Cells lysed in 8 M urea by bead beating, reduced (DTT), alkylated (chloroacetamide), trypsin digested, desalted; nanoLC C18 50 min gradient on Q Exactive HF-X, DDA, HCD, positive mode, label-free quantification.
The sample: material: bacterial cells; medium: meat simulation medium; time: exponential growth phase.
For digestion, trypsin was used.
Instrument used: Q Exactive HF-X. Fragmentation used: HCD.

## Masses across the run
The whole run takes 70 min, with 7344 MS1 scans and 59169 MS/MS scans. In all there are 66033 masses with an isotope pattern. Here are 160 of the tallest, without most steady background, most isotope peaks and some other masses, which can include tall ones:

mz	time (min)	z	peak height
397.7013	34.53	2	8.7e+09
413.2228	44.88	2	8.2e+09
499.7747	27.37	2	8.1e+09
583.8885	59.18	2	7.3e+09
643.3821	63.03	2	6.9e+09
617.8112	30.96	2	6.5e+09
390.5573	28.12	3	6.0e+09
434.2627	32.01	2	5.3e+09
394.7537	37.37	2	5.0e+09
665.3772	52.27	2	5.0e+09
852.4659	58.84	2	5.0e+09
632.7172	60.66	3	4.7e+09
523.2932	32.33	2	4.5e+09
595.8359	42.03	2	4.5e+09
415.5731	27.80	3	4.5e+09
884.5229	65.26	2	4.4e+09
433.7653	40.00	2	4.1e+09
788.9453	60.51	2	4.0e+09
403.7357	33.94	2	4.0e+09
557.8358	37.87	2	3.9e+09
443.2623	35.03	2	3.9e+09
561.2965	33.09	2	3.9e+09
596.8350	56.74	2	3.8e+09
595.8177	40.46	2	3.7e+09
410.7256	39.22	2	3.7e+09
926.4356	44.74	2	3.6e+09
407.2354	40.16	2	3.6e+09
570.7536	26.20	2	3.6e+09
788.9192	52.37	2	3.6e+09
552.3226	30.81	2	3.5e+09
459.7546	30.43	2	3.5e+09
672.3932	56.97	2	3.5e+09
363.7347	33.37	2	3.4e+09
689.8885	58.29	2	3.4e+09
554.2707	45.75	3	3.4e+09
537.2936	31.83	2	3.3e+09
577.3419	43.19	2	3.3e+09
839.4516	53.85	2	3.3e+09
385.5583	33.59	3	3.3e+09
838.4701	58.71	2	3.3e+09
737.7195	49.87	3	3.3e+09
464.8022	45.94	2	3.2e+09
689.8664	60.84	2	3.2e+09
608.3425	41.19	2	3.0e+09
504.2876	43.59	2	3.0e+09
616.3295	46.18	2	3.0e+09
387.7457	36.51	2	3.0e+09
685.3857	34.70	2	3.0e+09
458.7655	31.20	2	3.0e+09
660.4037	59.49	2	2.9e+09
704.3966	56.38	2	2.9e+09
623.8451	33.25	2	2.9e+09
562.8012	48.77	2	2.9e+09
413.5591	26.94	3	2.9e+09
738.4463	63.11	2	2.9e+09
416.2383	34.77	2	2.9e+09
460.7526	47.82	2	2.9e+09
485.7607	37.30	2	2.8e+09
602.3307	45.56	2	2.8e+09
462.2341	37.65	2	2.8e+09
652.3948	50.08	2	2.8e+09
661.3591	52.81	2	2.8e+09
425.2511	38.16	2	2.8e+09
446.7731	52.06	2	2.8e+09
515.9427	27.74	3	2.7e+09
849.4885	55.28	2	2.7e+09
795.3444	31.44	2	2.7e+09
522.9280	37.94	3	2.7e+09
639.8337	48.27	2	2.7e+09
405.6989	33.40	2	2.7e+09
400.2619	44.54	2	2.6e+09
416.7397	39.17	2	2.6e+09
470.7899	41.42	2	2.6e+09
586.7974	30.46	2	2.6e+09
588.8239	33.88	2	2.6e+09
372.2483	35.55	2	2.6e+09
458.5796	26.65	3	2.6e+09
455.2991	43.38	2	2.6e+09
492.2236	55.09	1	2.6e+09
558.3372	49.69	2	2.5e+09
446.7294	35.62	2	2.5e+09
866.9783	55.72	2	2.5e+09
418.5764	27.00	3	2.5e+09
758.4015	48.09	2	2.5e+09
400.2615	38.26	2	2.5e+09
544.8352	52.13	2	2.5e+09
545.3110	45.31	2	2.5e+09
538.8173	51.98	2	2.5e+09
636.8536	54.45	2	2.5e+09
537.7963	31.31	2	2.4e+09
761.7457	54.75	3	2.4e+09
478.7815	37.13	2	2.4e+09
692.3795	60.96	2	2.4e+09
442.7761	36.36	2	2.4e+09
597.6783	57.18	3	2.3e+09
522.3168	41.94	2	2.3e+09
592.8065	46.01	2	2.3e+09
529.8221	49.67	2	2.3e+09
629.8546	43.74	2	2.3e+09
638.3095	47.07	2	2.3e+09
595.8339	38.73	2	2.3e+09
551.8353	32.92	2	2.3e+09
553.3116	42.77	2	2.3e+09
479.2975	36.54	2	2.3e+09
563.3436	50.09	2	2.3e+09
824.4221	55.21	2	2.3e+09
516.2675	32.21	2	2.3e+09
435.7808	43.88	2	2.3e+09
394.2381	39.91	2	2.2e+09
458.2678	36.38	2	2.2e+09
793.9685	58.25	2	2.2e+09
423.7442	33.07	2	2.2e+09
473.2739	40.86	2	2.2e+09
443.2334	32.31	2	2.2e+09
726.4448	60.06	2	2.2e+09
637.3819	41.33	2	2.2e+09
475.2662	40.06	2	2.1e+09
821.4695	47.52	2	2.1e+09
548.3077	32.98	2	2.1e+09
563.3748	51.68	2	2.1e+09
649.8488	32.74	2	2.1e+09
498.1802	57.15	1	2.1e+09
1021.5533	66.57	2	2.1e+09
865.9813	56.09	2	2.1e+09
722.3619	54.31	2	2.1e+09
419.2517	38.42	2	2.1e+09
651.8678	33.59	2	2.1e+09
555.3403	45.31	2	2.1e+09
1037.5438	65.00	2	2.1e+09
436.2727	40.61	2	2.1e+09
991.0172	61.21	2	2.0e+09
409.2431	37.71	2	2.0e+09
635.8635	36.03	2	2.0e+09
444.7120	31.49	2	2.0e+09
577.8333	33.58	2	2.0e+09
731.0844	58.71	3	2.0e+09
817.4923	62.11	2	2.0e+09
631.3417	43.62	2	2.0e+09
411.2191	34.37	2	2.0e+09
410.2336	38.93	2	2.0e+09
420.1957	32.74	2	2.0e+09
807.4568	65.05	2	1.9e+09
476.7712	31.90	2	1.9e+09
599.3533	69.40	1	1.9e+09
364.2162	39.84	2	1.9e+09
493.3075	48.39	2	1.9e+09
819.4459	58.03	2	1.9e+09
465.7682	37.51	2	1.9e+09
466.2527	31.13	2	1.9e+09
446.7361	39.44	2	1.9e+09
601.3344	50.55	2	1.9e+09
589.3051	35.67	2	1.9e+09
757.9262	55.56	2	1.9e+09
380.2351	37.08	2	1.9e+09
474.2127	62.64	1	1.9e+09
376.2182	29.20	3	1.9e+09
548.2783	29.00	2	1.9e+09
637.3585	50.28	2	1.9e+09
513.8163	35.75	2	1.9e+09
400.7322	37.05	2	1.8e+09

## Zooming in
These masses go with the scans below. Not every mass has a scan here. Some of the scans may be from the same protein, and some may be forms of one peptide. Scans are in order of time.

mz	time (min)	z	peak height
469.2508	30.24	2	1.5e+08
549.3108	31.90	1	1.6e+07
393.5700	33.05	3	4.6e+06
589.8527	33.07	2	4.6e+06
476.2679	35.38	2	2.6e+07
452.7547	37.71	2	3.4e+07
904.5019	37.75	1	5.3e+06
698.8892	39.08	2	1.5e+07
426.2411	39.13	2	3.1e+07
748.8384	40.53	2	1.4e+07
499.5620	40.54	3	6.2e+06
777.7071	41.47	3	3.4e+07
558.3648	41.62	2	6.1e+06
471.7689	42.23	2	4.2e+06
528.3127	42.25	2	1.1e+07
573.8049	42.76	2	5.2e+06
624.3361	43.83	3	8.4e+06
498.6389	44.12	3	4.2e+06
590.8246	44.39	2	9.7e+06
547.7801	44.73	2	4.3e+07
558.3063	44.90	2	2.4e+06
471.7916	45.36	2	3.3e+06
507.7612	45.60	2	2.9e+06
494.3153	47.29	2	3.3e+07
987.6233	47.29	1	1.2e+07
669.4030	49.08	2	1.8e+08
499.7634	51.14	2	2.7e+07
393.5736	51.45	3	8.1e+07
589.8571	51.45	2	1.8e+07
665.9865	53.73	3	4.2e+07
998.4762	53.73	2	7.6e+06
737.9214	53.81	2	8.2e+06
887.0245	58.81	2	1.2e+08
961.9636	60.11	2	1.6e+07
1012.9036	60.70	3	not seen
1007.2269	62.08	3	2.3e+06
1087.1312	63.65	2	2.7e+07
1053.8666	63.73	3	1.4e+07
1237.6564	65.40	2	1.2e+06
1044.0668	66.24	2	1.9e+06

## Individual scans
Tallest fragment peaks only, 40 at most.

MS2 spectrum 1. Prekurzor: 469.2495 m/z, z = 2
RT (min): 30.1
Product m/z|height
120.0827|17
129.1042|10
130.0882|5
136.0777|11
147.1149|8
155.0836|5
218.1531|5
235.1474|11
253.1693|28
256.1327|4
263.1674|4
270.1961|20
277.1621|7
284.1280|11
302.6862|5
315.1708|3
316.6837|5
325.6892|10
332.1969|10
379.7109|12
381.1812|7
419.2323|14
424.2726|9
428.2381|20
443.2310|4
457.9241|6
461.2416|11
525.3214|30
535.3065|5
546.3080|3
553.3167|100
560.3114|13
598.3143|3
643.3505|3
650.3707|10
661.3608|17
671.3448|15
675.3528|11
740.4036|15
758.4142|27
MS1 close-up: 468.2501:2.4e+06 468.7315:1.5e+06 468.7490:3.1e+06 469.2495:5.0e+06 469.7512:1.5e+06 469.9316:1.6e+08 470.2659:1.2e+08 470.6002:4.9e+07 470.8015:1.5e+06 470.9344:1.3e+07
Fragment matches: 546.3080 y(5); 675.3528 y(6) +E; 235.1474 a(2); 136.0777 Y immonium
Peptide: YVESLNGR
Assignment confidence: 40%
Lower-ranked matches: nothing close

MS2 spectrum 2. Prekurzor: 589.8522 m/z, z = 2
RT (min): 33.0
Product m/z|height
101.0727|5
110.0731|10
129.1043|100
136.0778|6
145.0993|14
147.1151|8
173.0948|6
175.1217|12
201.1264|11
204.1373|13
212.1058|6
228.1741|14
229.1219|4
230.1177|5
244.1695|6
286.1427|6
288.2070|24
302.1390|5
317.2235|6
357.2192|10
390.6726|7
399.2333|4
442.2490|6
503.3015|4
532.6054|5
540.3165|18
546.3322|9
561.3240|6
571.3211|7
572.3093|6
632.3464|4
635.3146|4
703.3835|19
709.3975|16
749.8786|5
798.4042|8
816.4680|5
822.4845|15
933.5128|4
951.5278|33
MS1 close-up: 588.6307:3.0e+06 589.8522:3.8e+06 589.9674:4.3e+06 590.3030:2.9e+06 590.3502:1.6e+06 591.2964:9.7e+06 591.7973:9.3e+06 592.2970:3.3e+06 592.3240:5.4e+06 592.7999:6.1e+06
Fragment matches: 147.1151 y(1) +K; 204.1373 y(2) +G; 317.2235 y(3) +I; 546.3322 y(5) +TQ; 709.3975 y(6) +Y; 822.4845 y(7) +I; 951.5278 y(8) +E; 540.3165 y(9)++ +K; 228.1741 b(2) +VK; 357.2192 b(3) +E; 129.1043 y(1)-H2O; 933.5128 y(8)-H2O; 101.0727 Q immonium; 136.0778 Y immonium
Peptide: VKEIYTQIGK
Assignment confidence: 99%
Lower-ranked matches: nothing close
Likely co-fragmented peptide: TAPNETSNHIAELSQR, charge 3, m/z 589.97; its peaks: 173.0948 b(2); 175.1217 y(1); 503.3015 y(4); 632.3464 y(5); 703.3835 y(6); 816.4680 y(7)

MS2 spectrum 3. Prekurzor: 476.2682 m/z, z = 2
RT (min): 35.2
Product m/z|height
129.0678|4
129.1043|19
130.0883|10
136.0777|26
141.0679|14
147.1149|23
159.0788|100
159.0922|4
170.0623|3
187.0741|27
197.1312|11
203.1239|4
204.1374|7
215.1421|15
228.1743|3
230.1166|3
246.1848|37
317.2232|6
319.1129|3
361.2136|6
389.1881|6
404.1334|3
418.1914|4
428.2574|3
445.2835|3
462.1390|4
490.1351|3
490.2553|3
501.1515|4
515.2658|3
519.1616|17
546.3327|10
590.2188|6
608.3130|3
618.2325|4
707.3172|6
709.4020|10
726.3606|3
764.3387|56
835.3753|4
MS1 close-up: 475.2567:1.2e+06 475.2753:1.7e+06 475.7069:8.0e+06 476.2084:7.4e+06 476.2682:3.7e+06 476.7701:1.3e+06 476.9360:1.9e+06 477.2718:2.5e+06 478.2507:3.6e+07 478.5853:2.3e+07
Against scan 2, the neutral mass is about 227.17 Da lighter. Shared peaks include that scan's y(1), y(2), y(3), y(5) and y(6).
Fragment matches: 147.1149 y(1) +K; 204.1374 y(2) +G; 317.2232 y(3) +I; 445.2835 y(4) +Q; 546.3327 y(5) +T; 709.4020 y(6) +Y; 129.1043 y(1)-H2O; 130.0883 y(1)-NH3; 428.2574 y(4)-NH3; 215.1421 a(2); 136.0777 Y immonium
Peptide: EIYTQIGK
Assignment confidence: 95%
Lower-ranked matches: nothing close

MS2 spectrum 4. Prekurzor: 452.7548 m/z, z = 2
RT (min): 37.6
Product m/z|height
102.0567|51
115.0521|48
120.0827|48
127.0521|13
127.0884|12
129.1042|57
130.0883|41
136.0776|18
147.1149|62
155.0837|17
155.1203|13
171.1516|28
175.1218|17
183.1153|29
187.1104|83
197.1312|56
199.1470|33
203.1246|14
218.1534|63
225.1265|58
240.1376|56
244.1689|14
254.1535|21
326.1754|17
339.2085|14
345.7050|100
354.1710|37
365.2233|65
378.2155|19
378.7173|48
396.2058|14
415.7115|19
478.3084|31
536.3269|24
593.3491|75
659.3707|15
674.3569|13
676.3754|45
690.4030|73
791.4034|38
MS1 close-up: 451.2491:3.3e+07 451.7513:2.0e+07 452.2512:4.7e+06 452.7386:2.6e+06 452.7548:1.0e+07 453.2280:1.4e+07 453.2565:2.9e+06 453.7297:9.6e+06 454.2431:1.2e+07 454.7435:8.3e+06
Fragment matches: 175.1218 y(1) +R; 536.3269 y(4) +YVV; 593.3491 y(5) +G; 690.4030 y(6) +P; 345.7050 y(6)++; 187.1104 a(2); 254.1535 internal VPG; 136.0776 Y immonium
Peptide: DVPGYVVR
Assignment confidence: 98%
Lower-ranked matches: nothing close

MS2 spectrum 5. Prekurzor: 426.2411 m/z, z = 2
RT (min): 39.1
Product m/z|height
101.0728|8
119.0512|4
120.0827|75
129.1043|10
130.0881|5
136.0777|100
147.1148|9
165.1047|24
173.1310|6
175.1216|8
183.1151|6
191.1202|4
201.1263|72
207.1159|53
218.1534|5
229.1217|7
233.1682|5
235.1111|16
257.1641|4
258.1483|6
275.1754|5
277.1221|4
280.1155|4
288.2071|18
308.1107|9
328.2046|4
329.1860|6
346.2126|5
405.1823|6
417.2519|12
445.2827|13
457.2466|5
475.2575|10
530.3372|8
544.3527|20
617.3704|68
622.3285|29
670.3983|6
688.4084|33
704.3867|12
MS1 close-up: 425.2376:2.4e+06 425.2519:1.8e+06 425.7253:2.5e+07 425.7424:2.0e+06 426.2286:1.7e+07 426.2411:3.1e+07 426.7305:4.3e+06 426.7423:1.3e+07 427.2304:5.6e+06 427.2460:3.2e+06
Fragment matches: 175.1216 y(1) +R; 288.2071 y(2) +L; 417.2519 y(3) +E; 530.3372 y(4) +I; 617.3704 y(5) +S; 688.4084 y(6) +A; 235.1111 b(2) +YA; 670.3983 y(6)-H2O; 207.1159 a(2); 173.1310 internal SI-CO; 183.1151 internal SI-H2O; 201.1263 internal SI; 136.0777 Y immonium
Peptide: YASIELR
Assignment confidence: 99%
Lower-ranked matches: nothing close

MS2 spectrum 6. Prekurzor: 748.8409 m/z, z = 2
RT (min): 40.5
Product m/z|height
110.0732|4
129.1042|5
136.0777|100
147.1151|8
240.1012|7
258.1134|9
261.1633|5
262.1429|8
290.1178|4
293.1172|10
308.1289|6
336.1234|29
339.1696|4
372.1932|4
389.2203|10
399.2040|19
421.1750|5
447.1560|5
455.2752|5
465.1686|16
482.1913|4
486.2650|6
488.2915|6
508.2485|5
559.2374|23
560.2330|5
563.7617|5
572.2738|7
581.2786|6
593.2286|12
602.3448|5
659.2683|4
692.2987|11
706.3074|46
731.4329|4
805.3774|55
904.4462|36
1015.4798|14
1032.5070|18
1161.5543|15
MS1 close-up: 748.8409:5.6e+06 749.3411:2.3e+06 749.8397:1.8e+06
Fragment matches: 147.1151 y(1) +K; 262.1429 y(2) +D; 399.2040 y(3) +H; 559.2374 y(4) +C(cam); 706.3074 y(5) +F; 805.3774 y(6) +V; 904.4462 y(7) +V; 1032.5070 y(8) +Q; 1161.5543 y(9) +E; 581.2786 y(9)++; 336.1234 b(3) +DGY; 465.1686 b(4) +E; 593.2286 b(5) +Q; 692.2987 b(6) +V; 129.1042 y(1)-H2O; 1015.4798 y(8)-NH3; 508.2485 y(8)-NH3++; 572.2738 y(9)-H2O++; 447.1560 b(4)-H2O; 308.1289 a(3); 240.1012 internal EQ-H2O; 258.1134 internal EQ; 293.1172 internal YE; 421.1750 internal YEQ; 110.0732 H immonium; 136.0777 Y immonium
Peptide: DGYEQVVFC(cam)HDK
Assignment confidence: 99%
Lower-ranked matches: nothing close

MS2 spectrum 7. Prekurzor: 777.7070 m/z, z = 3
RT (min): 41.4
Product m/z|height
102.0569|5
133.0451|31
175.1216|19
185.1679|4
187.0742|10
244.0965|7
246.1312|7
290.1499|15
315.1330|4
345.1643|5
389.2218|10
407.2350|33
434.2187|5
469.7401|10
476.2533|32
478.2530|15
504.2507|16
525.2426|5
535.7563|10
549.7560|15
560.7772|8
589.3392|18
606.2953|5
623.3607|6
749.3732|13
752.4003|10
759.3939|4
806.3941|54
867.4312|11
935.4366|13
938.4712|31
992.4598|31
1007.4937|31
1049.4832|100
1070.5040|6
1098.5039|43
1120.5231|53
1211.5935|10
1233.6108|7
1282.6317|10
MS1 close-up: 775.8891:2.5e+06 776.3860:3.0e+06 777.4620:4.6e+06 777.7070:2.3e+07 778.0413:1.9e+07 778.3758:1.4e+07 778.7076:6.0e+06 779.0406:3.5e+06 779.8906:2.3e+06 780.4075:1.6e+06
Fragment matches: 175.1216 y(1) +R; 290.1499 y(2) +D; 389.2218 y(3) +V; 476.2533 y(4) +S; 589.3392 y(5) +L; 749.3732 y(6) +C(cam); 806.3941 y(7) +G; 935.4366 y(8) +E; 992.4598 y(9) +G; 1049.4832 y(10) +G; 525.2426 y(10)++; 1120.5231 y(11) +A; 1233.6108 y(12) +L; 623.3607 b(6); 752.4003 b(7) +E; 867.4312 b(8) +D; 434.2187 b(8)++; 938.4712 b(9) +A; 469.7401 b(9)++; 1098.5039 b(10) +C(cam); 549.7560 b(10)++; 1211.5935 b(11) +L; 606.2953 b(11)++; 1282.6317 b(12) +A; 185.1679 a(2); 1070.5040 a(10); 187.0742 internal DA; 244.0965 internal GGE; 315.1330 internal AGGE; 345.1643 internal AC(cam)L; 102.0569 E immonium; 133.0451 C(cam) immonium
Peptide: IVSHSVEDAC(cam)LAGGEGC(cam)LSVDR
Assignment confidence: 99%
Lower-ranked matches: nothing close

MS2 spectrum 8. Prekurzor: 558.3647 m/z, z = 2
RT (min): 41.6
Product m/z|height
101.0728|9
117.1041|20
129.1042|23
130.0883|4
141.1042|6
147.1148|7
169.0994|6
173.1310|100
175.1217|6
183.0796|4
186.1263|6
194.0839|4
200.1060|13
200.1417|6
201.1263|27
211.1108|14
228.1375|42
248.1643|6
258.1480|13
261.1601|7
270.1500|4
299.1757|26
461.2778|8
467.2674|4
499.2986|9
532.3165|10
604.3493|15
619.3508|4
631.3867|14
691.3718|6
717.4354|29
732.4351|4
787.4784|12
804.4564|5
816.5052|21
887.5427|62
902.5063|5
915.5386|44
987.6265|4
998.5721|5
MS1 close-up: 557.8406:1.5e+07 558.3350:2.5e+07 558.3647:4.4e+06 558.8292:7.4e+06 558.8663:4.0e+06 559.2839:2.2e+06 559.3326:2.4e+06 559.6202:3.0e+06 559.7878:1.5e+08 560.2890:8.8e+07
Fragment matches: 147.1148 y(1) +K; 248.1643 y(2) +T; 987.6265 y(9); 200.1417 b(2) +KA; 130.0883 y(1)-NH3
Peptide: KAIESIILTK
Assignment confidence: 90%
Lower-ranked matches: nothing close

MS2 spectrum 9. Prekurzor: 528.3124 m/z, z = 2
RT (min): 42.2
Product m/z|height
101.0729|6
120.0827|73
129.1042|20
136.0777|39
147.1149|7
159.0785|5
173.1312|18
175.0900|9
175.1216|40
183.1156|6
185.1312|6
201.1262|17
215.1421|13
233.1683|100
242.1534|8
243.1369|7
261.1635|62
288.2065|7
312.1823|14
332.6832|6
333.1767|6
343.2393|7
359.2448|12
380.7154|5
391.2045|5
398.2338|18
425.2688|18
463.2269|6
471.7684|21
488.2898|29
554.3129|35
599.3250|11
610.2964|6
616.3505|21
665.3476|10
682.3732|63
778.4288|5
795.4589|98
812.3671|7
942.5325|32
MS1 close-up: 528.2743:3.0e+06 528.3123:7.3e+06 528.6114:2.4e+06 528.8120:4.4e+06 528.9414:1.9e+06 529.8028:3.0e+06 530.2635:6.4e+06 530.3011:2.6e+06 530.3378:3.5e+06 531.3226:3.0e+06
Fragment matches: 175.1216 y(1) +R; 312.1823 y(2) +H; 425.2688 y(3) +L; 554.3129 y(4) +E; 682.3732 y(5) +Q; 795.4589 y(6) +L; 398.2338 y(6)++; 942.5325 y(7) +F; 471.7684 y(7)++; 261.1635 b(2) +IF; 665.3476 y(5)-NH3; 332.6832 y(5)-H2O++; 333.1767 y(5)-NH3++; 778.4288 y(6)-NH3; 233.1683 a(2); 215.1421 internal EL-CO; 242.1534 internal LQ; 243.1369 internal EL; 101.0729 Q immonium; 120.0827 F immonium
Peptide: IFLQELHR
Assignment confidence: 99%
Lower-ranked matches: nothing close

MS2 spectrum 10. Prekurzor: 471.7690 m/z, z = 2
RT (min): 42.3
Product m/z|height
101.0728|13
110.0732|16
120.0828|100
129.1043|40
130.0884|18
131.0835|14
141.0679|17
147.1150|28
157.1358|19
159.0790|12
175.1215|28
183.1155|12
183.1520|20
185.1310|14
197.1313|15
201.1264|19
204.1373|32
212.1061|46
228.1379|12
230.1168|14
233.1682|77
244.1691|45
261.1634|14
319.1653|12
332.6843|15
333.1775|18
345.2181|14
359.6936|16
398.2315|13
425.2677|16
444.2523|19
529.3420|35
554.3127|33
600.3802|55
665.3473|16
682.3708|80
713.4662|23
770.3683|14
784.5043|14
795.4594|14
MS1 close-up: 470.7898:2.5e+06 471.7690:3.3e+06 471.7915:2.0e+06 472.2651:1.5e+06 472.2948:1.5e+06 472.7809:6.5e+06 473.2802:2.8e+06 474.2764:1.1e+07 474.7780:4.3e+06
Compared with scan 9, the neutral mass is about 113.09 Da lighter. The two peak together, so the shorter may have broken off the longer in the ion source. Shared peaks include scan 9's y(1), y(3), y(4), y(5), y(6) and y(6)++.
Fragment matches: 175.1215 y(1) +R; 425.2677 y(3) +LH; 554.3127 y(4) +E; 682.3708 y(5) +Q; 795.4594 y(6) +L; 398.2315 y(6)++; 261.1634 b(2) +FL; 665.3473 y(5)-NH3; 332.6843 y(5)-H2O++; 333.1775 y(5)-NH3++; 233.1682 a(2); 101.0728 Q immonium; 110.0732 H immonium; 120.0828 F immonium
Peptide: FLQELHR
Assignment confidence: 98%
Lower-ranked matches: nothing close

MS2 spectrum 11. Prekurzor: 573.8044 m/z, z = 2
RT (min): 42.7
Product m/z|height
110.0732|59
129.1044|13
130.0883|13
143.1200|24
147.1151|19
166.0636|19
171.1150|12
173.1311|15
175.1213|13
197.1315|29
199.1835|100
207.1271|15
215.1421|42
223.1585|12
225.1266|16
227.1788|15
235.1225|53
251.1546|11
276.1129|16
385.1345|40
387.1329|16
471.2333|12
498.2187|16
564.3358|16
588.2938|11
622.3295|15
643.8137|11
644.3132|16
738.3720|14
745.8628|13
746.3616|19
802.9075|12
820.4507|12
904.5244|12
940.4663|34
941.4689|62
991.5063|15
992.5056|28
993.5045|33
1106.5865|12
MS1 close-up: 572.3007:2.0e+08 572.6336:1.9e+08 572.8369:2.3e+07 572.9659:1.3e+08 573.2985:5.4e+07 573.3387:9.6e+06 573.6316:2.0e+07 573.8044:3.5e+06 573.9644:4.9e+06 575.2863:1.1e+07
Fragment matches: 147.1151 y(1) +K; 130.0883 y(1)-NH3
Peptide: TALGIYYAM(ox)K
Assignment confidence: 60%
Lower-ranked matches: nothing close

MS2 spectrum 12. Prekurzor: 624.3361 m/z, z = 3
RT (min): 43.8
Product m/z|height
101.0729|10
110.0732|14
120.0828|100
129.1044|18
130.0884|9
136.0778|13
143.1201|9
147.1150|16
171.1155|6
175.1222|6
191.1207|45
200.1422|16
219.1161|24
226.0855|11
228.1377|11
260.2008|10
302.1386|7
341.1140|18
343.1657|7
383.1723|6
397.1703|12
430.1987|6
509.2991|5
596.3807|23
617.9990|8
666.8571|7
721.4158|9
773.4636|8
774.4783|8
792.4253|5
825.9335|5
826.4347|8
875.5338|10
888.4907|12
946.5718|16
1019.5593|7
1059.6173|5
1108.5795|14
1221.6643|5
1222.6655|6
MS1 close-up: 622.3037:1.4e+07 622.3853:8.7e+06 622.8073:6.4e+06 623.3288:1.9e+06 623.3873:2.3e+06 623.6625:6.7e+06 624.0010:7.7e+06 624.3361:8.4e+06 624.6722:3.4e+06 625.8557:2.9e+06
Fragment matches: 147.1150 y(1) +K; 260.2008 y(2) +L; 774.4783 y(7); 875.5338 y(8) +T; 946.5718 y(9) +A; 721.4158 y(14)++; 129.1044 y(1)-H2O; 130.0884 y(1)-NH3; 226.0855 b(2)-NH3; 341.1140 b(3)-NH3; 397.1703 b(8)-H2O++; 101.0729 a(1); 617.9990 parent-H2O+++; 383.1723 internal SASH; 110.0732 H immonium
Peptide: QNDASASHLATTTQALLK picked at isotope +1
Assignment confidence: 90%
Lower-ranked matches: nothing close

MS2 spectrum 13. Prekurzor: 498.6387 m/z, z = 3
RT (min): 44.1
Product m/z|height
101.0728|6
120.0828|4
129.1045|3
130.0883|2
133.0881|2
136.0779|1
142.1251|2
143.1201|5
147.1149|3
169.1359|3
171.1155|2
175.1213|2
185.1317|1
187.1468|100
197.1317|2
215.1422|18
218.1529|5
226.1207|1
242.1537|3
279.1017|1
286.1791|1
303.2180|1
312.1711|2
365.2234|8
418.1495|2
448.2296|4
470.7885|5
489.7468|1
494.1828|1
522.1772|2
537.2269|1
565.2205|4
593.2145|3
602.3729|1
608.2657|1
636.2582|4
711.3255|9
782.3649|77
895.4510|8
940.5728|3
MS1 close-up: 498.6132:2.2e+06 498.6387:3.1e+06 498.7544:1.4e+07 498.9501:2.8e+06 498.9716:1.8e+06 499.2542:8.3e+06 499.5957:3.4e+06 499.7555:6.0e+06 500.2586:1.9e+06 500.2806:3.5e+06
Fragment matches: 175.1213 y(1) +R; 303.2180 y(2) +K; 602.3729 y(5) +AVE; 940.5728 y(8) +PQI; 470.7885 y(8)++; 242.1537 b(3) +AGI; 101.0728 a(2)
Peptide: AGIGIAAPQIAVEKR
Assignment confidence: 90%
Lower-ranked matches: nothing close

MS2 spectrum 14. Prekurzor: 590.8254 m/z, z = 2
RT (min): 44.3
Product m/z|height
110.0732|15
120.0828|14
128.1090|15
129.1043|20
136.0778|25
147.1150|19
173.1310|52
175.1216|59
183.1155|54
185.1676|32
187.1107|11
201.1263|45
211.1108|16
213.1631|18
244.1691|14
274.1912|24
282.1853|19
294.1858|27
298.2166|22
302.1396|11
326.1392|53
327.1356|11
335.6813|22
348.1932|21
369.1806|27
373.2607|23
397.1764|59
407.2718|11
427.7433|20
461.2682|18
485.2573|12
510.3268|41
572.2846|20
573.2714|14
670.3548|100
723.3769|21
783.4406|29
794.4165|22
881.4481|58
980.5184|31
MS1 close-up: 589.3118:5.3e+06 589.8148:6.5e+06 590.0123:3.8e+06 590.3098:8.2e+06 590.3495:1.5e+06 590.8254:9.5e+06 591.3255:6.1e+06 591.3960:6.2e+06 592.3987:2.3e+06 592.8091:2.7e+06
Fragment matches: 147.1150 y(1) +K; 348.1932 y(3) +NS; 723.3769 y(6) +FDI; 794.4165 y(7) +A; 881.4481 y(8) +S; 980.5184 y(9) +V; 201.1263 b(2) +VT; 129.1043 y(1)-H2O; 183.1155 b(2)-H2O; 282.1853 b(3)-H2O; 173.1310 a(2); 120.0828 F immonium
Peptide: VTVSAFDINSK
Assignment confidence: 99%
Lower-ranked matches: nothing close

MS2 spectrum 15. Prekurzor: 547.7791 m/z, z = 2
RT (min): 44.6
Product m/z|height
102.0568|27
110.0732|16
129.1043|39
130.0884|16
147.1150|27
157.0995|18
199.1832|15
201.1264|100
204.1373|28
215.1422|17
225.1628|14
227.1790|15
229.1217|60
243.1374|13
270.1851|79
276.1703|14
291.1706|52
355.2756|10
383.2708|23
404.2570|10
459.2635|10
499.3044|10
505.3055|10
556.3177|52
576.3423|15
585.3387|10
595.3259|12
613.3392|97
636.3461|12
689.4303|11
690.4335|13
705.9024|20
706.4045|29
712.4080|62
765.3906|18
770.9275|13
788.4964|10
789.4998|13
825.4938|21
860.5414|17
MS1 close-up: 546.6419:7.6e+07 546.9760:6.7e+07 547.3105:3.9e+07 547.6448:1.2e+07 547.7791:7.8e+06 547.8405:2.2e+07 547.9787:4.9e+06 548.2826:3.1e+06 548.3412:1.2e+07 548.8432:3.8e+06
Fragment matches: 147.1150 y(1) +K; 636.3461 y(5); 765.3906 y(6) +E; 130.0884 y(1)-NH3; 102.0568 a(1)
Peptide: ESLEDNFIK
Assignment confidence: 90%
Lower-ranked matches: nothing close

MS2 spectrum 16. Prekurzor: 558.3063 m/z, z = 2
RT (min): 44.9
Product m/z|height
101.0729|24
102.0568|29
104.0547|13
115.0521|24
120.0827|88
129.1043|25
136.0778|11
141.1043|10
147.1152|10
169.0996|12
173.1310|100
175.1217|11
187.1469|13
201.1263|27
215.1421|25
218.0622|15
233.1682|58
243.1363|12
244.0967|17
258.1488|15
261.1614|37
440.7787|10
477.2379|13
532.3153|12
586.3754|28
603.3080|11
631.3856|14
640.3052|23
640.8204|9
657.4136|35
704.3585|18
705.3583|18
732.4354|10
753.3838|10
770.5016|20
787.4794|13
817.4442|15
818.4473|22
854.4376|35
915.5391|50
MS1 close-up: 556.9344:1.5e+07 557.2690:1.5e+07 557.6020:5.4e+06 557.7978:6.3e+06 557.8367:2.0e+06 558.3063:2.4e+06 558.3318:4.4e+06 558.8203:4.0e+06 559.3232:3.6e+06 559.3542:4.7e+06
Fragment matches: 147.1152 y(1) +K; 477.2379 y(4) +SEN; 640.3052 y(5) +Y; 753.3838 y(6) +L; 261.1614 b(2) +FL; 854.4376 b(7); 129.1043 y(1)-H2O; 233.1682 a(2); 102.0568 E immonium; 120.0827 F immonium; 136.0778 Y immonium
Peptide: FLTLYSENK picked at isotope +1
Assignment confidence: 90%
Lower-ranked matches: nothing close

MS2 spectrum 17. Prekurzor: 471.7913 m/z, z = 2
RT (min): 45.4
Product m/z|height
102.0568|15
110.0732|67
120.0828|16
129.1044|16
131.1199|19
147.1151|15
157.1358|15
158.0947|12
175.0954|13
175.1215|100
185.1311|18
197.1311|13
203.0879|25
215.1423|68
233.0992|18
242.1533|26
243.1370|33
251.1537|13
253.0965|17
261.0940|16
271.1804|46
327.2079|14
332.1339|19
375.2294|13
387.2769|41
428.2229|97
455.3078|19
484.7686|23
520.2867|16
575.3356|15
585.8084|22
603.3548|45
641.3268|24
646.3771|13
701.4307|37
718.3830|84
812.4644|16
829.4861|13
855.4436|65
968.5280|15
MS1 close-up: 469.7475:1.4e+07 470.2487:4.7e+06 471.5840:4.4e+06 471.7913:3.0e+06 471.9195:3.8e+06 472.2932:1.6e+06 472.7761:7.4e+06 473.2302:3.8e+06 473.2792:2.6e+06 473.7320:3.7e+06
Fragment matches: 147.1151 y(1) +K; 375.2294 y(3) +LD; 701.4307 y(6) +LNV; 829.4861 y(7) +Q; 242.1533 b(2) +IQ; 129.1044 y(1)-H2O; 812.4644 y(7)-NH3
Peptide: IQLNVLDK
Assignment confidence: 90%
Lower-ranked matches: nothing close
Likely co-fragmented peptide: IEMALHDTDVLR, charge 3, m/z 471.58; its peaks: 175.1215 y(1); 243.1370 b(2); 387.2769 y(3); 603.3548 y(5); 718.3830 y(6); 855.4436 y(7); 968.5280 y(8)

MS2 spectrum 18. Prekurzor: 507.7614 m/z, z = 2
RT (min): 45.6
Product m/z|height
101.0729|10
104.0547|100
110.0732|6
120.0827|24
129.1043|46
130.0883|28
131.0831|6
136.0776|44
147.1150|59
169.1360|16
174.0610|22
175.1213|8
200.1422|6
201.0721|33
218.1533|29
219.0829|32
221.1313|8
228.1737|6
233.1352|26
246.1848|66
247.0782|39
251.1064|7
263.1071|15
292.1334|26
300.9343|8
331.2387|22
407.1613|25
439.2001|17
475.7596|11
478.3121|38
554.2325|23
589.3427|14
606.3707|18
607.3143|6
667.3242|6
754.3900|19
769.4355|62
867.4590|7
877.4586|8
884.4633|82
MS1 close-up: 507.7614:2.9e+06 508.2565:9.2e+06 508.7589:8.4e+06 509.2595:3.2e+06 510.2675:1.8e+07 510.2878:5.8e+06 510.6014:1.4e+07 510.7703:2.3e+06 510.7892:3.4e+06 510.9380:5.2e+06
Fragment matches: 147.1150 y(1) +K; 246.1848 y(2) +V; 607.3143 y(5) +ETM; 754.3900 y(6) +F; 129.1043 y(1)-H2O; 130.0883 y(1)-NH3; 228.1737 y(2)-H2O; 233.1352 a(2); 475.7596 parent-CH4SO++; 104.0547 M immonium; 120.0827 F immonium
Peptide: M(ox)LFETMVK
Assignment confidence: 99%
Lower-ranked matches: nothing close
Likely co-fragmented peptide: MDYQFLAK, charge 2, m/z 508.26; its peaks: 218.1533 y(2); 247.0782 b(2); 331.2387 y(3); 478.3121 y(4); 606.3707 y(5); 769.4355 y(6); 884.4633 y(7)

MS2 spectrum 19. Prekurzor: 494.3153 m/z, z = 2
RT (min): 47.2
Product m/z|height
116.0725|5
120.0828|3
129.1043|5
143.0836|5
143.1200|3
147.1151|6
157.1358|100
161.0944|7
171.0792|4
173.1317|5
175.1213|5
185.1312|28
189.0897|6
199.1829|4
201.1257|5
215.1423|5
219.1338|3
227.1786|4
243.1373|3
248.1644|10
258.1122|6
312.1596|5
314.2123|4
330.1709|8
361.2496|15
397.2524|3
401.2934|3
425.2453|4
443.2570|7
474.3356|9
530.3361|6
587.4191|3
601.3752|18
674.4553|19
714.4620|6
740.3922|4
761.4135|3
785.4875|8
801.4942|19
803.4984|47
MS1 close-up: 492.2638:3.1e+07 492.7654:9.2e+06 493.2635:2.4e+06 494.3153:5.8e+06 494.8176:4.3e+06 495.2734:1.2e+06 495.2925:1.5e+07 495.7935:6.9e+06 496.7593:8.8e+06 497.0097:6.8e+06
Fragment matches: 147.1151 y(1) +K; 248.1644 y(2) +T; 361.2496 y(3) +L; 474.3356 y(4) +I; 587.4191 y(5) +I; 674.4553 y(6) +S; 803.4984 y(7) +E; 185.1312 b(2) +AI; 129.1043 y(1)-H2O; 785.4875 y(7)-H2O; 157.1358 a(2); 173.1317 internal SI-CO; 199.1829 internal II-CO; 201.1257 internal SI; 215.1423 internal LT; 227.1786 internal II; 243.1373 internal IE; 312.1596 internal IES-H2O; 314.2123 internal SII; 330.1709 internal IES; 443.2570 internal IESI
Peptide: AIESIILTK
Assignment confidence: 99%
Lower-ranked matches: nothing close
Likely co-fragmented peptide: STSLAEIIR, charge 2, m/z 495.29; its peaks: 175.1213 y(1); 189.0897 b(2); 401.2934 y(3); 530.3361 y(4); 601.3752 y(5); 714.4620 y(6); 801.4942 y(7)

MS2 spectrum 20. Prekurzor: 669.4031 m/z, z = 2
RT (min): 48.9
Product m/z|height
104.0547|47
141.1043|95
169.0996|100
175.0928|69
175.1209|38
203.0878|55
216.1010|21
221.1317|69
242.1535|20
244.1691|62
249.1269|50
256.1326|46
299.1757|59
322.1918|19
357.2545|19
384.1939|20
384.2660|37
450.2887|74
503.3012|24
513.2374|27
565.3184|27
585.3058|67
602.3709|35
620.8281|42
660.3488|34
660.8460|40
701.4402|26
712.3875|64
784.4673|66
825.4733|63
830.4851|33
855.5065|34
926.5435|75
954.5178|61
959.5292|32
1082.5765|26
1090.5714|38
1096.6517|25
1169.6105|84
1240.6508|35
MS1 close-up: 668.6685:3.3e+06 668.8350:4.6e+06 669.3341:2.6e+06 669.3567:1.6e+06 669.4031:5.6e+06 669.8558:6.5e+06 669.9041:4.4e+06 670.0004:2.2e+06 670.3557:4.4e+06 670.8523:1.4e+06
Fragment matches: 784.4673 y(7); 855.5065 y(8) +A; 926.5435 y(9) +A; 1096.6517 y(11) +GI; 242.1535 b(3) +AGI; 299.1757 b(4) +G
Peptide: AGIGIAAPQIAVEK
Assignment confidence: 90%
Lower-ranked matches: nothing close
Likely co-fragmented peptide: TFMEEVVVQTR, charge 2, m/z 669.86; its peaks: 175.1209 y(1); 249.1269 b(2); 503.3012 y(4); 602.3709 y(5); 701.4402 y(6); 830.4851 y(7); 959.5292 y(8); 1090.5714 y(9)

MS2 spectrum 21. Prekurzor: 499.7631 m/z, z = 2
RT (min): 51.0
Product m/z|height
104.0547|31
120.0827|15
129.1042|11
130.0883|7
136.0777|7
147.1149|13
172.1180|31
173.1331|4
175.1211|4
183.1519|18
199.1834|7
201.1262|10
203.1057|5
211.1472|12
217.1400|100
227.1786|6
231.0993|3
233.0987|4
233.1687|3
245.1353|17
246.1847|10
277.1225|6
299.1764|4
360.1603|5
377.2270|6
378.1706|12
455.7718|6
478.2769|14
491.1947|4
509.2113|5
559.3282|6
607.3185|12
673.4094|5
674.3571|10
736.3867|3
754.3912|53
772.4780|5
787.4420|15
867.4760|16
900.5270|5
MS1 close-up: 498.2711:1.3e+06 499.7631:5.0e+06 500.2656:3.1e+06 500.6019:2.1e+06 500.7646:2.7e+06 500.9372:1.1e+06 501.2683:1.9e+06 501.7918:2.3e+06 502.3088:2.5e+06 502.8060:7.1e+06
Relative to scan 18, this peptide measures about 16.00 Da lighter. The peaks in common include that scan's y(1), y(2), y(5) and y(6).
Fragment matches: 147.1149 y(1) +K; 246.1847 y(2) +V; 377.2270 y(3) +M; 478.2769 y(4) +T; 607.3185 y(5) +E; 754.3912 y(6) +F; 867.4760 y(7) +L; 245.1353 b(2) +ML; 129.1042 y(1)-H2O; 130.0883 y(1)-NH3; 736.3867 y(6)-H2O; 217.1400 a(2); 203.1057 internal ET-CO; 231.0993 internal ET; 233.0987 internal TM; 277.1225 internal FE; 360.1603 internal FET-H2O; 378.1706 internal FET; 509.2113 internal FETM; 104.0547 M immonium; 120.0827 F immonium
Peptide: MLFETMVK
Assignment confidence: 99%
Lower-ranked matches: nothing close

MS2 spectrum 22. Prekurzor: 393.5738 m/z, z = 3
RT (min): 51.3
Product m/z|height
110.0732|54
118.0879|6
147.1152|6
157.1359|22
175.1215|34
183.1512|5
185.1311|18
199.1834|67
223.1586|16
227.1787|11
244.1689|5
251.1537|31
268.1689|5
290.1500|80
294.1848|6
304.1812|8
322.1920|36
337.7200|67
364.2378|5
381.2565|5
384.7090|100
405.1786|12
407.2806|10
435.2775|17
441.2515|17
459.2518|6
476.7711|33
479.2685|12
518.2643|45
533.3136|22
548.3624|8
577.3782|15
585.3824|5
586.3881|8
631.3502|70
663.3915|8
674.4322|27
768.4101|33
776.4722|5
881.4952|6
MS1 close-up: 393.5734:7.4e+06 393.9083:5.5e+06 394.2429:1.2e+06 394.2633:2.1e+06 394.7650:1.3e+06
Fragment matches: 175.1215 y(1) +R; 290.1500 y(2) +D; 405.1786 y(3) +D; 518.2643 y(4) +L; 631.3502 y(5) +L; 768.4101 y(6) +H; 384.7090 y(6)++; 881.4952 y(7) +L; 441.2515 y(7)++; 476.7711 y(8)++ +A; 533.3136 y(9)++ +I; 227.1787 b(2) +II; 548.3624 b(5) +ALH; 199.1834 a(2); 157.1359 internal IA-CO; 185.1311 internal IA; 223.1586 internal LH-CO; 251.1537 internal LH; 322.1920 internal ALH; 364.2378 internal LHL; 435.2775 internal IALH; 479.2685 internal HLLD; 110.0732 H immonium
Peptide: IIALHLLDDR
Assignment confidence: 99%
Lower-ranked matches: nothing close

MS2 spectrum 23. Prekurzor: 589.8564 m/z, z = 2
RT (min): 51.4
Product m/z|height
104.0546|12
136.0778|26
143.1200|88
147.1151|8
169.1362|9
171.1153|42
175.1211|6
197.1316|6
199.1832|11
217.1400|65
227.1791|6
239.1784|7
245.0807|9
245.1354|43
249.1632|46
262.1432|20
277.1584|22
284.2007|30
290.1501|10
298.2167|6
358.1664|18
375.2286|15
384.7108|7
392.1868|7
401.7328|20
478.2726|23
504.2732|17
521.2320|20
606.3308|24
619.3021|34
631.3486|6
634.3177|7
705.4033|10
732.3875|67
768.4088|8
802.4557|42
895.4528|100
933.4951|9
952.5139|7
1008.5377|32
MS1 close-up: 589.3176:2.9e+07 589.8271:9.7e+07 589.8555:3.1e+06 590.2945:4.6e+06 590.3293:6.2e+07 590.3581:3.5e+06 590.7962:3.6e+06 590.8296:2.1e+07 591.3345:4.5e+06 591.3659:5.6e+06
The same neutral mass as scan 22, at another charge and at about the same time. Recurring here: scan 22's b(2), y(1), y(2), y(5), y(6) and y(6)++.
Fragment matches: 175.1211 y(1) +R; 290.1501 y(2) +D; 631.3486 y(5) +LLD; 768.4088 y(6) +H; 384.7108 y(6)++; 227.1791 b(2) +II; 298.2167 b(3) +A; 199.1832 a(2)
Peptide: IIALHLLDDR
Assignment confidence: 90%
Lower-ranked matches: nothing close

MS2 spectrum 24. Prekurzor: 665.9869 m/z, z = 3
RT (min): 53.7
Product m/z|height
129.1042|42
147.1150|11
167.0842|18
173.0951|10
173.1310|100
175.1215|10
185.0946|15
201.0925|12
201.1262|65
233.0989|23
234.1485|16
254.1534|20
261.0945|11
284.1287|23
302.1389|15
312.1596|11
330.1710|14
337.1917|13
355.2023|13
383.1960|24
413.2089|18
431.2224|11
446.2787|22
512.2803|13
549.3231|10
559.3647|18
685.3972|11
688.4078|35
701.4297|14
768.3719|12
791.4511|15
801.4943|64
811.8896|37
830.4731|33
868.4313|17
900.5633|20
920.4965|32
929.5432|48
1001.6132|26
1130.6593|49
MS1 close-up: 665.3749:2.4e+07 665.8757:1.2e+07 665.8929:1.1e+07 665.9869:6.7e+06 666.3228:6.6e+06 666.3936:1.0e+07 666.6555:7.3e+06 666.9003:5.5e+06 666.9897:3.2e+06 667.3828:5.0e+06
Fragment matches: 147.1150 y(1) +K; 234.1485 y(2) +S; 768.3719 y(13)++; 811.8896 y(14)++ +S; 868.4313 y(15)++ +L; 261.0945 b(2) +EM; 129.1042 y(1)-H2O; 233.0989 a(2)
Peptide: EMLSDVEHSMTQNFISK
Assignment confidence: 90%
Lower-ranked matches: nothing close
Likely co-fragmented peptide: EATVVELNDLVK, charge 2, m/z 665.37; its peaks: 302.1389 b(3); 701.4297 y(6); 830.4731 y(7); 929.5432 y(8)

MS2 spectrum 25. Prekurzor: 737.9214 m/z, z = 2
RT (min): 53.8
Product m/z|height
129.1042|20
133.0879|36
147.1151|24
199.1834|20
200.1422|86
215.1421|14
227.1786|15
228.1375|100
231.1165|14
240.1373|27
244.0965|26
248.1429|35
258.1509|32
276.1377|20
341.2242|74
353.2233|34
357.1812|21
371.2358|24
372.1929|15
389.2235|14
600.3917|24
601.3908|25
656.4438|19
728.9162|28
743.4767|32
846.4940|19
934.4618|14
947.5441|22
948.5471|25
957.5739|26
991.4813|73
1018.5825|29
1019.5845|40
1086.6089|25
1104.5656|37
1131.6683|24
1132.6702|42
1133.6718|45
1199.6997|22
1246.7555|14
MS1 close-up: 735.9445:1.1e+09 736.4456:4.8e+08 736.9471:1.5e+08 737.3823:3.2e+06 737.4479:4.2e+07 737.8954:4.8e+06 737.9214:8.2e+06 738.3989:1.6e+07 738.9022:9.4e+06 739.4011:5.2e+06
Fragment matches: 147.1151 y(1) +K; 656.4438 y(6); 743.4767 y(7) +S; 957.5739 y(9) +DV; 1086.6089 y(10) +E; 1199.6997 y(11) +L; 276.1377 b(2) +QF; 389.2235 b(3) +L; 129.1042 y(1)-H2O; 372.1929 b(3)-NH3; 248.1429 a(2); 728.9162 parent-H2O++
Peptide: QFLEDVSPTVIVK
Assignment confidence: 99%
Lower-ranked matches: nothing close

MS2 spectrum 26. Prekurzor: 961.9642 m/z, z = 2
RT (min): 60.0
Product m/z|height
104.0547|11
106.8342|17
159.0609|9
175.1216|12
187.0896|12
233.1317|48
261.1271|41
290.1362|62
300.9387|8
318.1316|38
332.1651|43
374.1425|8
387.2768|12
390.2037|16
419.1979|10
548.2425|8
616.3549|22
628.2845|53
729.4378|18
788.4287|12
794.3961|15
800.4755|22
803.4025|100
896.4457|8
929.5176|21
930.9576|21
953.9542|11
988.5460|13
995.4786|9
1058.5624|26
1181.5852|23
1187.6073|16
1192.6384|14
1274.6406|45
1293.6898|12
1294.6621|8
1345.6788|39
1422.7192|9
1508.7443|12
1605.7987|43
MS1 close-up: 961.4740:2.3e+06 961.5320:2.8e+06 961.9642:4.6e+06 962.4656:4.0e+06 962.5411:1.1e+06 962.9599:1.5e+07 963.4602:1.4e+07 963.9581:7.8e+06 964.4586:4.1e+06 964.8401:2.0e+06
Fragment matches: 175.1216 y(1) +R; 387.2768 y(3) +VL; 616.3549 y(5) +ND; 729.4378 y(6) +L; 800.4755 y(7) +A; 929.5176 y(8) +E; 1058.5624 y(9) +E; 1187.6073 y(10) +E; 1274.6406 y(11) +S; 1345.6788 y(12) +A; 1508.7443 y(13) +Y; 1605.7987 y(14) +P; 803.4025 y(14)++; 896.4457 y(15)++ +W; 318.1316 b(2) +MW; 794.3961 y(14)-H2O++; 290.1362 a(2); 233.1317 internal PY-CO; 261.1271 internal PY; 332.1651 internal PYA; 419.1979 internal PYAS; 548.2425 internal PYASE; 104.0547 M immonium
Peptide: MWPYASEEEALNDVLR
Assignment confidence: 99%
Lower-ranked matches: nothing close
Likely co-fragmented peptide: M(ox)PEEETGFSLGDLLGADK, charge 2, m/z 962.96; its peaks: 374.1425 b(3); 390.2037 y(4); 788.4287 y(8); 988.5460 y(10); 1192.6384 y(12); 1293.6898 y(13)

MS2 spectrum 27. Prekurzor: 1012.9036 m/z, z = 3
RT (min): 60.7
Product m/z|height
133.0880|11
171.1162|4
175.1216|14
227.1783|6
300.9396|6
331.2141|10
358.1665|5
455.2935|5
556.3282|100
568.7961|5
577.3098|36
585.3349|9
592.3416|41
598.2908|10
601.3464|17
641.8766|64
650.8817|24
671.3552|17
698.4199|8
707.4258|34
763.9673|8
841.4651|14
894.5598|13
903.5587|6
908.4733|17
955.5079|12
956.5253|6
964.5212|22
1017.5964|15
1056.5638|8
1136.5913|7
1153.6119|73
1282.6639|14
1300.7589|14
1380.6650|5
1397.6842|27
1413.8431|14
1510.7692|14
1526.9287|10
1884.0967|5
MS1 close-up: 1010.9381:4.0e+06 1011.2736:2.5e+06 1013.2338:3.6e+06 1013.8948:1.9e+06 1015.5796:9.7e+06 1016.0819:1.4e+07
Fragment matches: 175.1216 y(1) +R; 331.2141 y(3) +GV; 556.3282 y(5) +PQ; 671.3552 y(6) +D; 841.4651 y(8) +GL; 955.5079 y(9) +N; 1056.5638 y(10) +T; 1153.6119 y(11) +P; 577.3098 y(11)++; 1282.6639 y(12) +E; 1397.6842 y(13) +D; 1510.7692 y(14) +L; 171.1162 b(2) +LG; 903.5587 b(9); 1017.5964 b(10) +N; 601.3464 b(12)++ +PS; 1300.7589 b(13) +V; 650.8817 b(13)++; 1413.8431 b(14) +L; 707.4258 b(14)++; 1526.9287 b(15) +I; 763.9673 b(15)++; 1884.0967 b(18) +LDE; 1136.5913 y(11)-NH3; 568.7961 y(11)-NH3++; 1380.6650 y(13)-NH3; 592.3416 b(12)-H2O++; 641.8766 b(13)-H2O++; 698.4199 b(14)-H2O++; 227.1783 internal IL; 358.1665 internal LDE; 455.2935 internal LILD; 598.2908 internal PTNGLD
Peptide: LGVAQAILHNPSVLILDEPTNGLDPQGVR
Assignment confidence: 99%
Lower-ranked matches: nothing close

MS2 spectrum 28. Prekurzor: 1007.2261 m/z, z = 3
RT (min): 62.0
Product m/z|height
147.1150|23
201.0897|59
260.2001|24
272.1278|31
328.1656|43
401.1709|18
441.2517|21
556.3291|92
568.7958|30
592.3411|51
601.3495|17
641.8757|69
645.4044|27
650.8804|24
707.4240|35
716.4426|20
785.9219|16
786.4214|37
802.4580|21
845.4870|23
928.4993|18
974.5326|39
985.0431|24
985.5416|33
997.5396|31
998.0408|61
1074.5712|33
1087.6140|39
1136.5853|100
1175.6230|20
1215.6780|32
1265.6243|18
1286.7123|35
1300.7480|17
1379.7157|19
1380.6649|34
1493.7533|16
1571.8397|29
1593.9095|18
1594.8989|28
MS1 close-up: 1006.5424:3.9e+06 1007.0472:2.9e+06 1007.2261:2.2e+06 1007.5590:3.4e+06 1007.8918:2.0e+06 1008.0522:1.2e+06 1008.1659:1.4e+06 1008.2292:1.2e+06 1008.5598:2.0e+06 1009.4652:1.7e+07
Fragment matches: 556.3291 y(5); 1136.5853 y(11); 568.7958 y(11)++; 1265.6243 y(12) +E; 1380.6649 y(13) +D; 1493.7533 y(14) +L; 601.3495 b(12)++; 1300.7480 b(13) +V; 650.8804 b(13)++; 707.4240 b(14)++ +L; 1175.6230 y(22)-NH3++; 592.3411 b(12)-H2O++; 641.8757 b(13)-H2O++
Peptide: LGVAQAILHNPSVLILDEPTN(-nh3)GLDPQGVR
Assignment confidence: 35%
Lower-ranked matches: nothing close

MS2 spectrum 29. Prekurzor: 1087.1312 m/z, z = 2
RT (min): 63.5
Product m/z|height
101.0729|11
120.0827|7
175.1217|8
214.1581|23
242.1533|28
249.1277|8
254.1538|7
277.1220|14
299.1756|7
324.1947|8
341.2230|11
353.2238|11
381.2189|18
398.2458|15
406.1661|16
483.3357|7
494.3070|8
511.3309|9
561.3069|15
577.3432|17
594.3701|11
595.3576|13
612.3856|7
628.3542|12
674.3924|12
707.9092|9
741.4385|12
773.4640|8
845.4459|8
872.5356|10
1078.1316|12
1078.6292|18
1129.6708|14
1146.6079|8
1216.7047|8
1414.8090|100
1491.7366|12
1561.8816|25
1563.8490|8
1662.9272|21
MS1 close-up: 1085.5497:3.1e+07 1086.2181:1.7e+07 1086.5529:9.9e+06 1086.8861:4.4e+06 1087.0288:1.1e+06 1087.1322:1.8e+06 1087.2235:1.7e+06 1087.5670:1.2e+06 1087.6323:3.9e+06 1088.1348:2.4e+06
Fragment matches: 175.1217 y(1) +R; 561.3069 y(5); 674.3924 y(6) +L; 773.4640 y(7) +V; 872.5356 y(8) +V; 1129.6708 y(11) +GSI; 1216.7047 y(12) +S; 1414.8090 y(14) +PT; 707.9092 y(14)++; 1561.8816 y(15) +F; 1662.9272 y(16) +T; 242.1533 b(2) +QI; 341.2230 b(3) +V; 398.2458 b(4) +G; 511.3309 b(5) +L; 612.3856 b(6) +T; 324.1947 b(3)-NH3; 381.2189 b(4)-NH3; 494.3070 b(5)-NH3; 594.3701 b(6)-H2O; 595.3576 b(6)-NH3; 741.4385 b(7)-H2O; 101.0729 a(1); 214.1581 a(2); 483.3357 a(5); 1078.1316 parent-H2O++; 249.1277 internal TF; 120.0827 F immonium; 1078.6292 parent-H2O++ 13C
Peptide: QIVGLTFPTSGSIVVLGETVR
Assignment confidence: 99%
Lower-ranked matches: nothing close

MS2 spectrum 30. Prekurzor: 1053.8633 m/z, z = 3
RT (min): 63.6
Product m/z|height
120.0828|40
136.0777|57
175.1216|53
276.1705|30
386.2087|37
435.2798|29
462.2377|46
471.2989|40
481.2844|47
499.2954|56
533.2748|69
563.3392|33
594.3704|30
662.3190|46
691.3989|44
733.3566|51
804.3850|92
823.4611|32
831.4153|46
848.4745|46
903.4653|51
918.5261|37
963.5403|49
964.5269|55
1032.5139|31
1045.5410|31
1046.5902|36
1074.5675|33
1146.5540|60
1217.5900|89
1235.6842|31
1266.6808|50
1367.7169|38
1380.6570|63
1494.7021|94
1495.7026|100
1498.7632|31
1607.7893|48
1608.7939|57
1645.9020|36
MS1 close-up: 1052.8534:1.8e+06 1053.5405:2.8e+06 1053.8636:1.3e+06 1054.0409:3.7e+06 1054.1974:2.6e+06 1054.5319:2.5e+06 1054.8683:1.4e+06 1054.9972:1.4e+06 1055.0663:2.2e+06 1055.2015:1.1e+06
Fragment matches: 175.1216 y(1) +R; 435.2798 y(3) +FL; 563.3392 y(4) +Q; 691.3989 y(5) +Q; 918.5261 y(7) +NL; 1046.5902 y(8) +Q; 1266.6808 y(10) +GY; 1367.7169 y(11) +T; 1498.7632 y(12) +M; 848.4745 b(8); 1074.5675 b(10) +PE; 831.4153 b(14)++; 120.0828 F immonium; 136.0777 Y immonium
Peptide: HIGAIIENPEFYNYMTGYQNLQQFLR
Assignment confidence: 90%
Lower-ranked matches: nothing close

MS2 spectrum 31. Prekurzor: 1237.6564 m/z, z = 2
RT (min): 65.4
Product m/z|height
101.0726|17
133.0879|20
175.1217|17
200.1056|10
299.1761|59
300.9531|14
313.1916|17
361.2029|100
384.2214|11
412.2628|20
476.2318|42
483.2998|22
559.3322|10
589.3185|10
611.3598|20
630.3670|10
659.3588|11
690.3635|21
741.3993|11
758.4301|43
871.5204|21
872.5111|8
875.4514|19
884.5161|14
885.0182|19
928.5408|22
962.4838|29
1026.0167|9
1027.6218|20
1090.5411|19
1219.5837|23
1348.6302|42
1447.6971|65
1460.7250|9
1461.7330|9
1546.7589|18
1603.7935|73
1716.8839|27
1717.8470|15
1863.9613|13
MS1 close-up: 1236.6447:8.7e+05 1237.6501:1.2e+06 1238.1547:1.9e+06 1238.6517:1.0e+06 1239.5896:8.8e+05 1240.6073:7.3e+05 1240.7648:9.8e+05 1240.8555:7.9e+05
Fragment matches: 175.1217 y(1) +R; 361.2029 y(2) +W; 476.2318 y(3) +D; 589.3185 y(4) +I; 690.3635 y(5) +T; 875.4514 y(7) +GQ; 962.4838 y(8) +S; 1090.5411 y(9) +Q; 1219.5837 y(10) +E; 1348.6302 y(11) +E; 1447.6971 y(12) +V; 1546.7589 y(13) +V; 1603.7935 y(14) +G; 1716.8839 y(15) +L; 1863.9613 y(16) +F; 299.1761 b(3) +VAQ; 412.2628 b(4) +I; 483.2998 b(5) +A; 611.3598 b(6) +Q; 758.4301 b(7) +F; 871.5204 b(8) +L; 928.5408 b(9) +G; 741.3993 b(7)-NH3; 200.1056 internal AQ; 313.1916 internal AQI; 101.0726 Q immonium
Peptide: VAQIAQFLGVVEEQSGQTIDWR
Assignment confidence: 99%
Lower-ranked matches: nothing close

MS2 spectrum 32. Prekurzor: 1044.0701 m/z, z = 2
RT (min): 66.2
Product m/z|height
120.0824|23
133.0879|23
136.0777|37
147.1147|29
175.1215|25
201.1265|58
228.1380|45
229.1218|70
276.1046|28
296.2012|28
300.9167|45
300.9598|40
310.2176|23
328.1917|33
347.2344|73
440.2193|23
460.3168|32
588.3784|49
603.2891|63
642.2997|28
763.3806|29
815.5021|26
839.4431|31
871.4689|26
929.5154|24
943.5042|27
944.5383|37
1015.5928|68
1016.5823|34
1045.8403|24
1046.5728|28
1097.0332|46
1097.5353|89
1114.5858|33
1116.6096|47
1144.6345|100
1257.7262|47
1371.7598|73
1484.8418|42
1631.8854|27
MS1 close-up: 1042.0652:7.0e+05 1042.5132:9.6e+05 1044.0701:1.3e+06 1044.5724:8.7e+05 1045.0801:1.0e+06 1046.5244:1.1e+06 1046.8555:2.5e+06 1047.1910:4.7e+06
Fragment matches: 147.1147 y(1) +K; 347.2344 y(3) +SL; 460.3168 y(4) +L; 588.3784 y(5) +Q; 815.5021 y(7) +NI; 944.5383 y(8) +E; 1015.5928 y(9) +A; 1144.6345 y(10) +E; 1257.7262 y(11) +L; 1371.7598 y(12) +N; 1484.8418 y(13) +L; 1631.8854 y(14) +M(ox); 229.1218 b(2) +DI; 328.1917 b(3) +V; 603.2891 b(5) +QM(ox); 943.5042 b(8) +LNL; 871.4689 y(15)-H2O++; 201.1265 a(2); 228.1380 internal VQ; 276.1046 internal QM(ox)
Peptide: DIVQM(ox)LNLEAENIQLSLK
Assignment confidence: 99%
Lower-ranked matches: nothing close

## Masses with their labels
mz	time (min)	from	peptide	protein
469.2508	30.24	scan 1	YVESLNGR (only a guess)	bcd, if the peptide is right
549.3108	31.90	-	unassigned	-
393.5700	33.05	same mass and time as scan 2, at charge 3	VKEIYTQIGK	bcd
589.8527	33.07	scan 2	VKEIYTQIGK	bcd
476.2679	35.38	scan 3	EIYTQIGK	bcd
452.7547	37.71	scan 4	DVPGYVVR	defB
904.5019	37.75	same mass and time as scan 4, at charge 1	DVPGYVVR	defB
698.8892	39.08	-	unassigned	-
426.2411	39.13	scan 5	YASIELR	Hydrolase (A0A1D2LG34)
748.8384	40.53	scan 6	DGYEQVVFC(cam)HDK	bcd
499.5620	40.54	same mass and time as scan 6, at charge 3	DGYEQVVFC(cam)HDK	bcd
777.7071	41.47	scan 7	IVSHSVEDAC(cam)LAGGEGC(cam)LSVDR	defB
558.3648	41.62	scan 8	KAIESIILTK	Alkaline shock response membrane anchor protein AmaP (A0A1D2KWJ1)
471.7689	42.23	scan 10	FLQELHR	Alkaline shock response membrane anchor protein AmaP (A0A1D2KWJ1)
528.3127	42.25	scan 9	IFLQELHR	Alkaline shock response membrane anchor protein AmaP (A0A1D2KWJ1)
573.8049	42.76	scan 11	TALGIYYAM(ox)K (uncertain)	bcd, if the peptide is right
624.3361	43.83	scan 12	QNDASASHLATTTQALLK picked at isotope +1	Hydrolase (A0A1D2LG34)
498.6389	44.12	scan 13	AGIGIAAPQIAVEKR	defB
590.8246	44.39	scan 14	VTVSAFDINSK	defB
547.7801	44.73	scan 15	ESLEDNFIK	yhcH
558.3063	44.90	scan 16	FLTLYSENK picked at isotope +1	Alkaline shock response membrane anchor protein AmaP (A0A1D2KWJ1)
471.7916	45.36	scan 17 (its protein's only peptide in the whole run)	IQLNVLDK	Uncharacterized protein (A0A1D2LU82) (rests on one peptide)
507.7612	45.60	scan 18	M(ox)LFETMVK	bcd
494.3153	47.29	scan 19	AIESIILTK	Alkaline shock response membrane anchor protein AmaP (A0A1D2KWJ1)
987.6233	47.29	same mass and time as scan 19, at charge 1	AIESIILTK	Alkaline shock response membrane anchor protein AmaP (A0A1D2KWJ1)
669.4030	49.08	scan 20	AGIGIAAPQIAVEK	defB
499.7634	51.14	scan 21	MLFETMVK	bcd
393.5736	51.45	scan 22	IIALHLLDDR	defB
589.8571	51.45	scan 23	IIALHLLDDR	defB
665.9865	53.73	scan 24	EMLSDVEHSMTQNFISK	Hydrolase (A0A1D2LG34)
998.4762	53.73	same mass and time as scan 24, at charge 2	EMLSDVEHSMTQNFISK	Hydrolase (A0A1D2LG34)
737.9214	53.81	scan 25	QFLEDVSPTVIVK	Alkaline shock response membrane anchor protein AmaP (A0A1D2KWJ1)
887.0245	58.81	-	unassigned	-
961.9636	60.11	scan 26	MWPYASEEEALNDVLR	bcd
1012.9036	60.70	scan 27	LGVAQAILHNPSVLILDEPTNGLDPQGVR	yhcH
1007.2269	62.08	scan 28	LGVAQAILHNPSVLILDEPTN(-nh3)GLDPQGVR (only a guess)	yhcH, if the peptide is right
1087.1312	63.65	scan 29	QIVGLTFPTSGSIVVLGETVR	yhcH
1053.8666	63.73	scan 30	HIGAIIENPEFYNYMTGYQNLQQFLR	yhcH
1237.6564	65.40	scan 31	VAQIAQFLGVVEEQSGQTIDWR	Hydrolase (A0A1D2LG34)
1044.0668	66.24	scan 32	DIVQM(ox)LNLEAENIQLSLK	Alkaline shock response membrane anchor protein AmaP (A0A1D2KWJ1)

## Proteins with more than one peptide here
- Scans 2, 3, 6, 18, 21 and 26: 5 peptides of Branched-chain amino acid dehydrogenase (bcd, A0A1D2KIR8). These scans cover residues 1-20, 44-59 and 310-319 of its 366 residues. Scans 1 and 11 may belong here too.
- Scans 4, 7, 13, 14, 20, 22 and 23: 6 peptides of Peptide deformylase (defB, A0A1D2K9P2). These scans cover residues 57-81, 94-123 and 127-137 of its 183 residues.
- Scans 5, 12, 24 and 31: 4 peptides of Hydrolase (CNY62_07145, A0A1D2LG34). These scans cover residues 37-58, 83-106 and 192-209 of its 214 residues.
- Scans 8, 9, 10, 16, 19, 25 and 32: 7 peptides of Alkaline shock response membrane anchor protein AmaP (BTBSAS_120073, A0A1D2KWJ1). These scans cover residues 81-89, 97-106, 111-123 and 149-174 of its 189 residues.
- Scans 15, 27, 29 and 30: 4 peptides of ABC transporter ATP-binding protein (yhcH, A0A1D2JW17). These scans cover residues 51-71, 80-105, 144-172 and 289-297 of its 305 residues. Scan 28 may belong here too.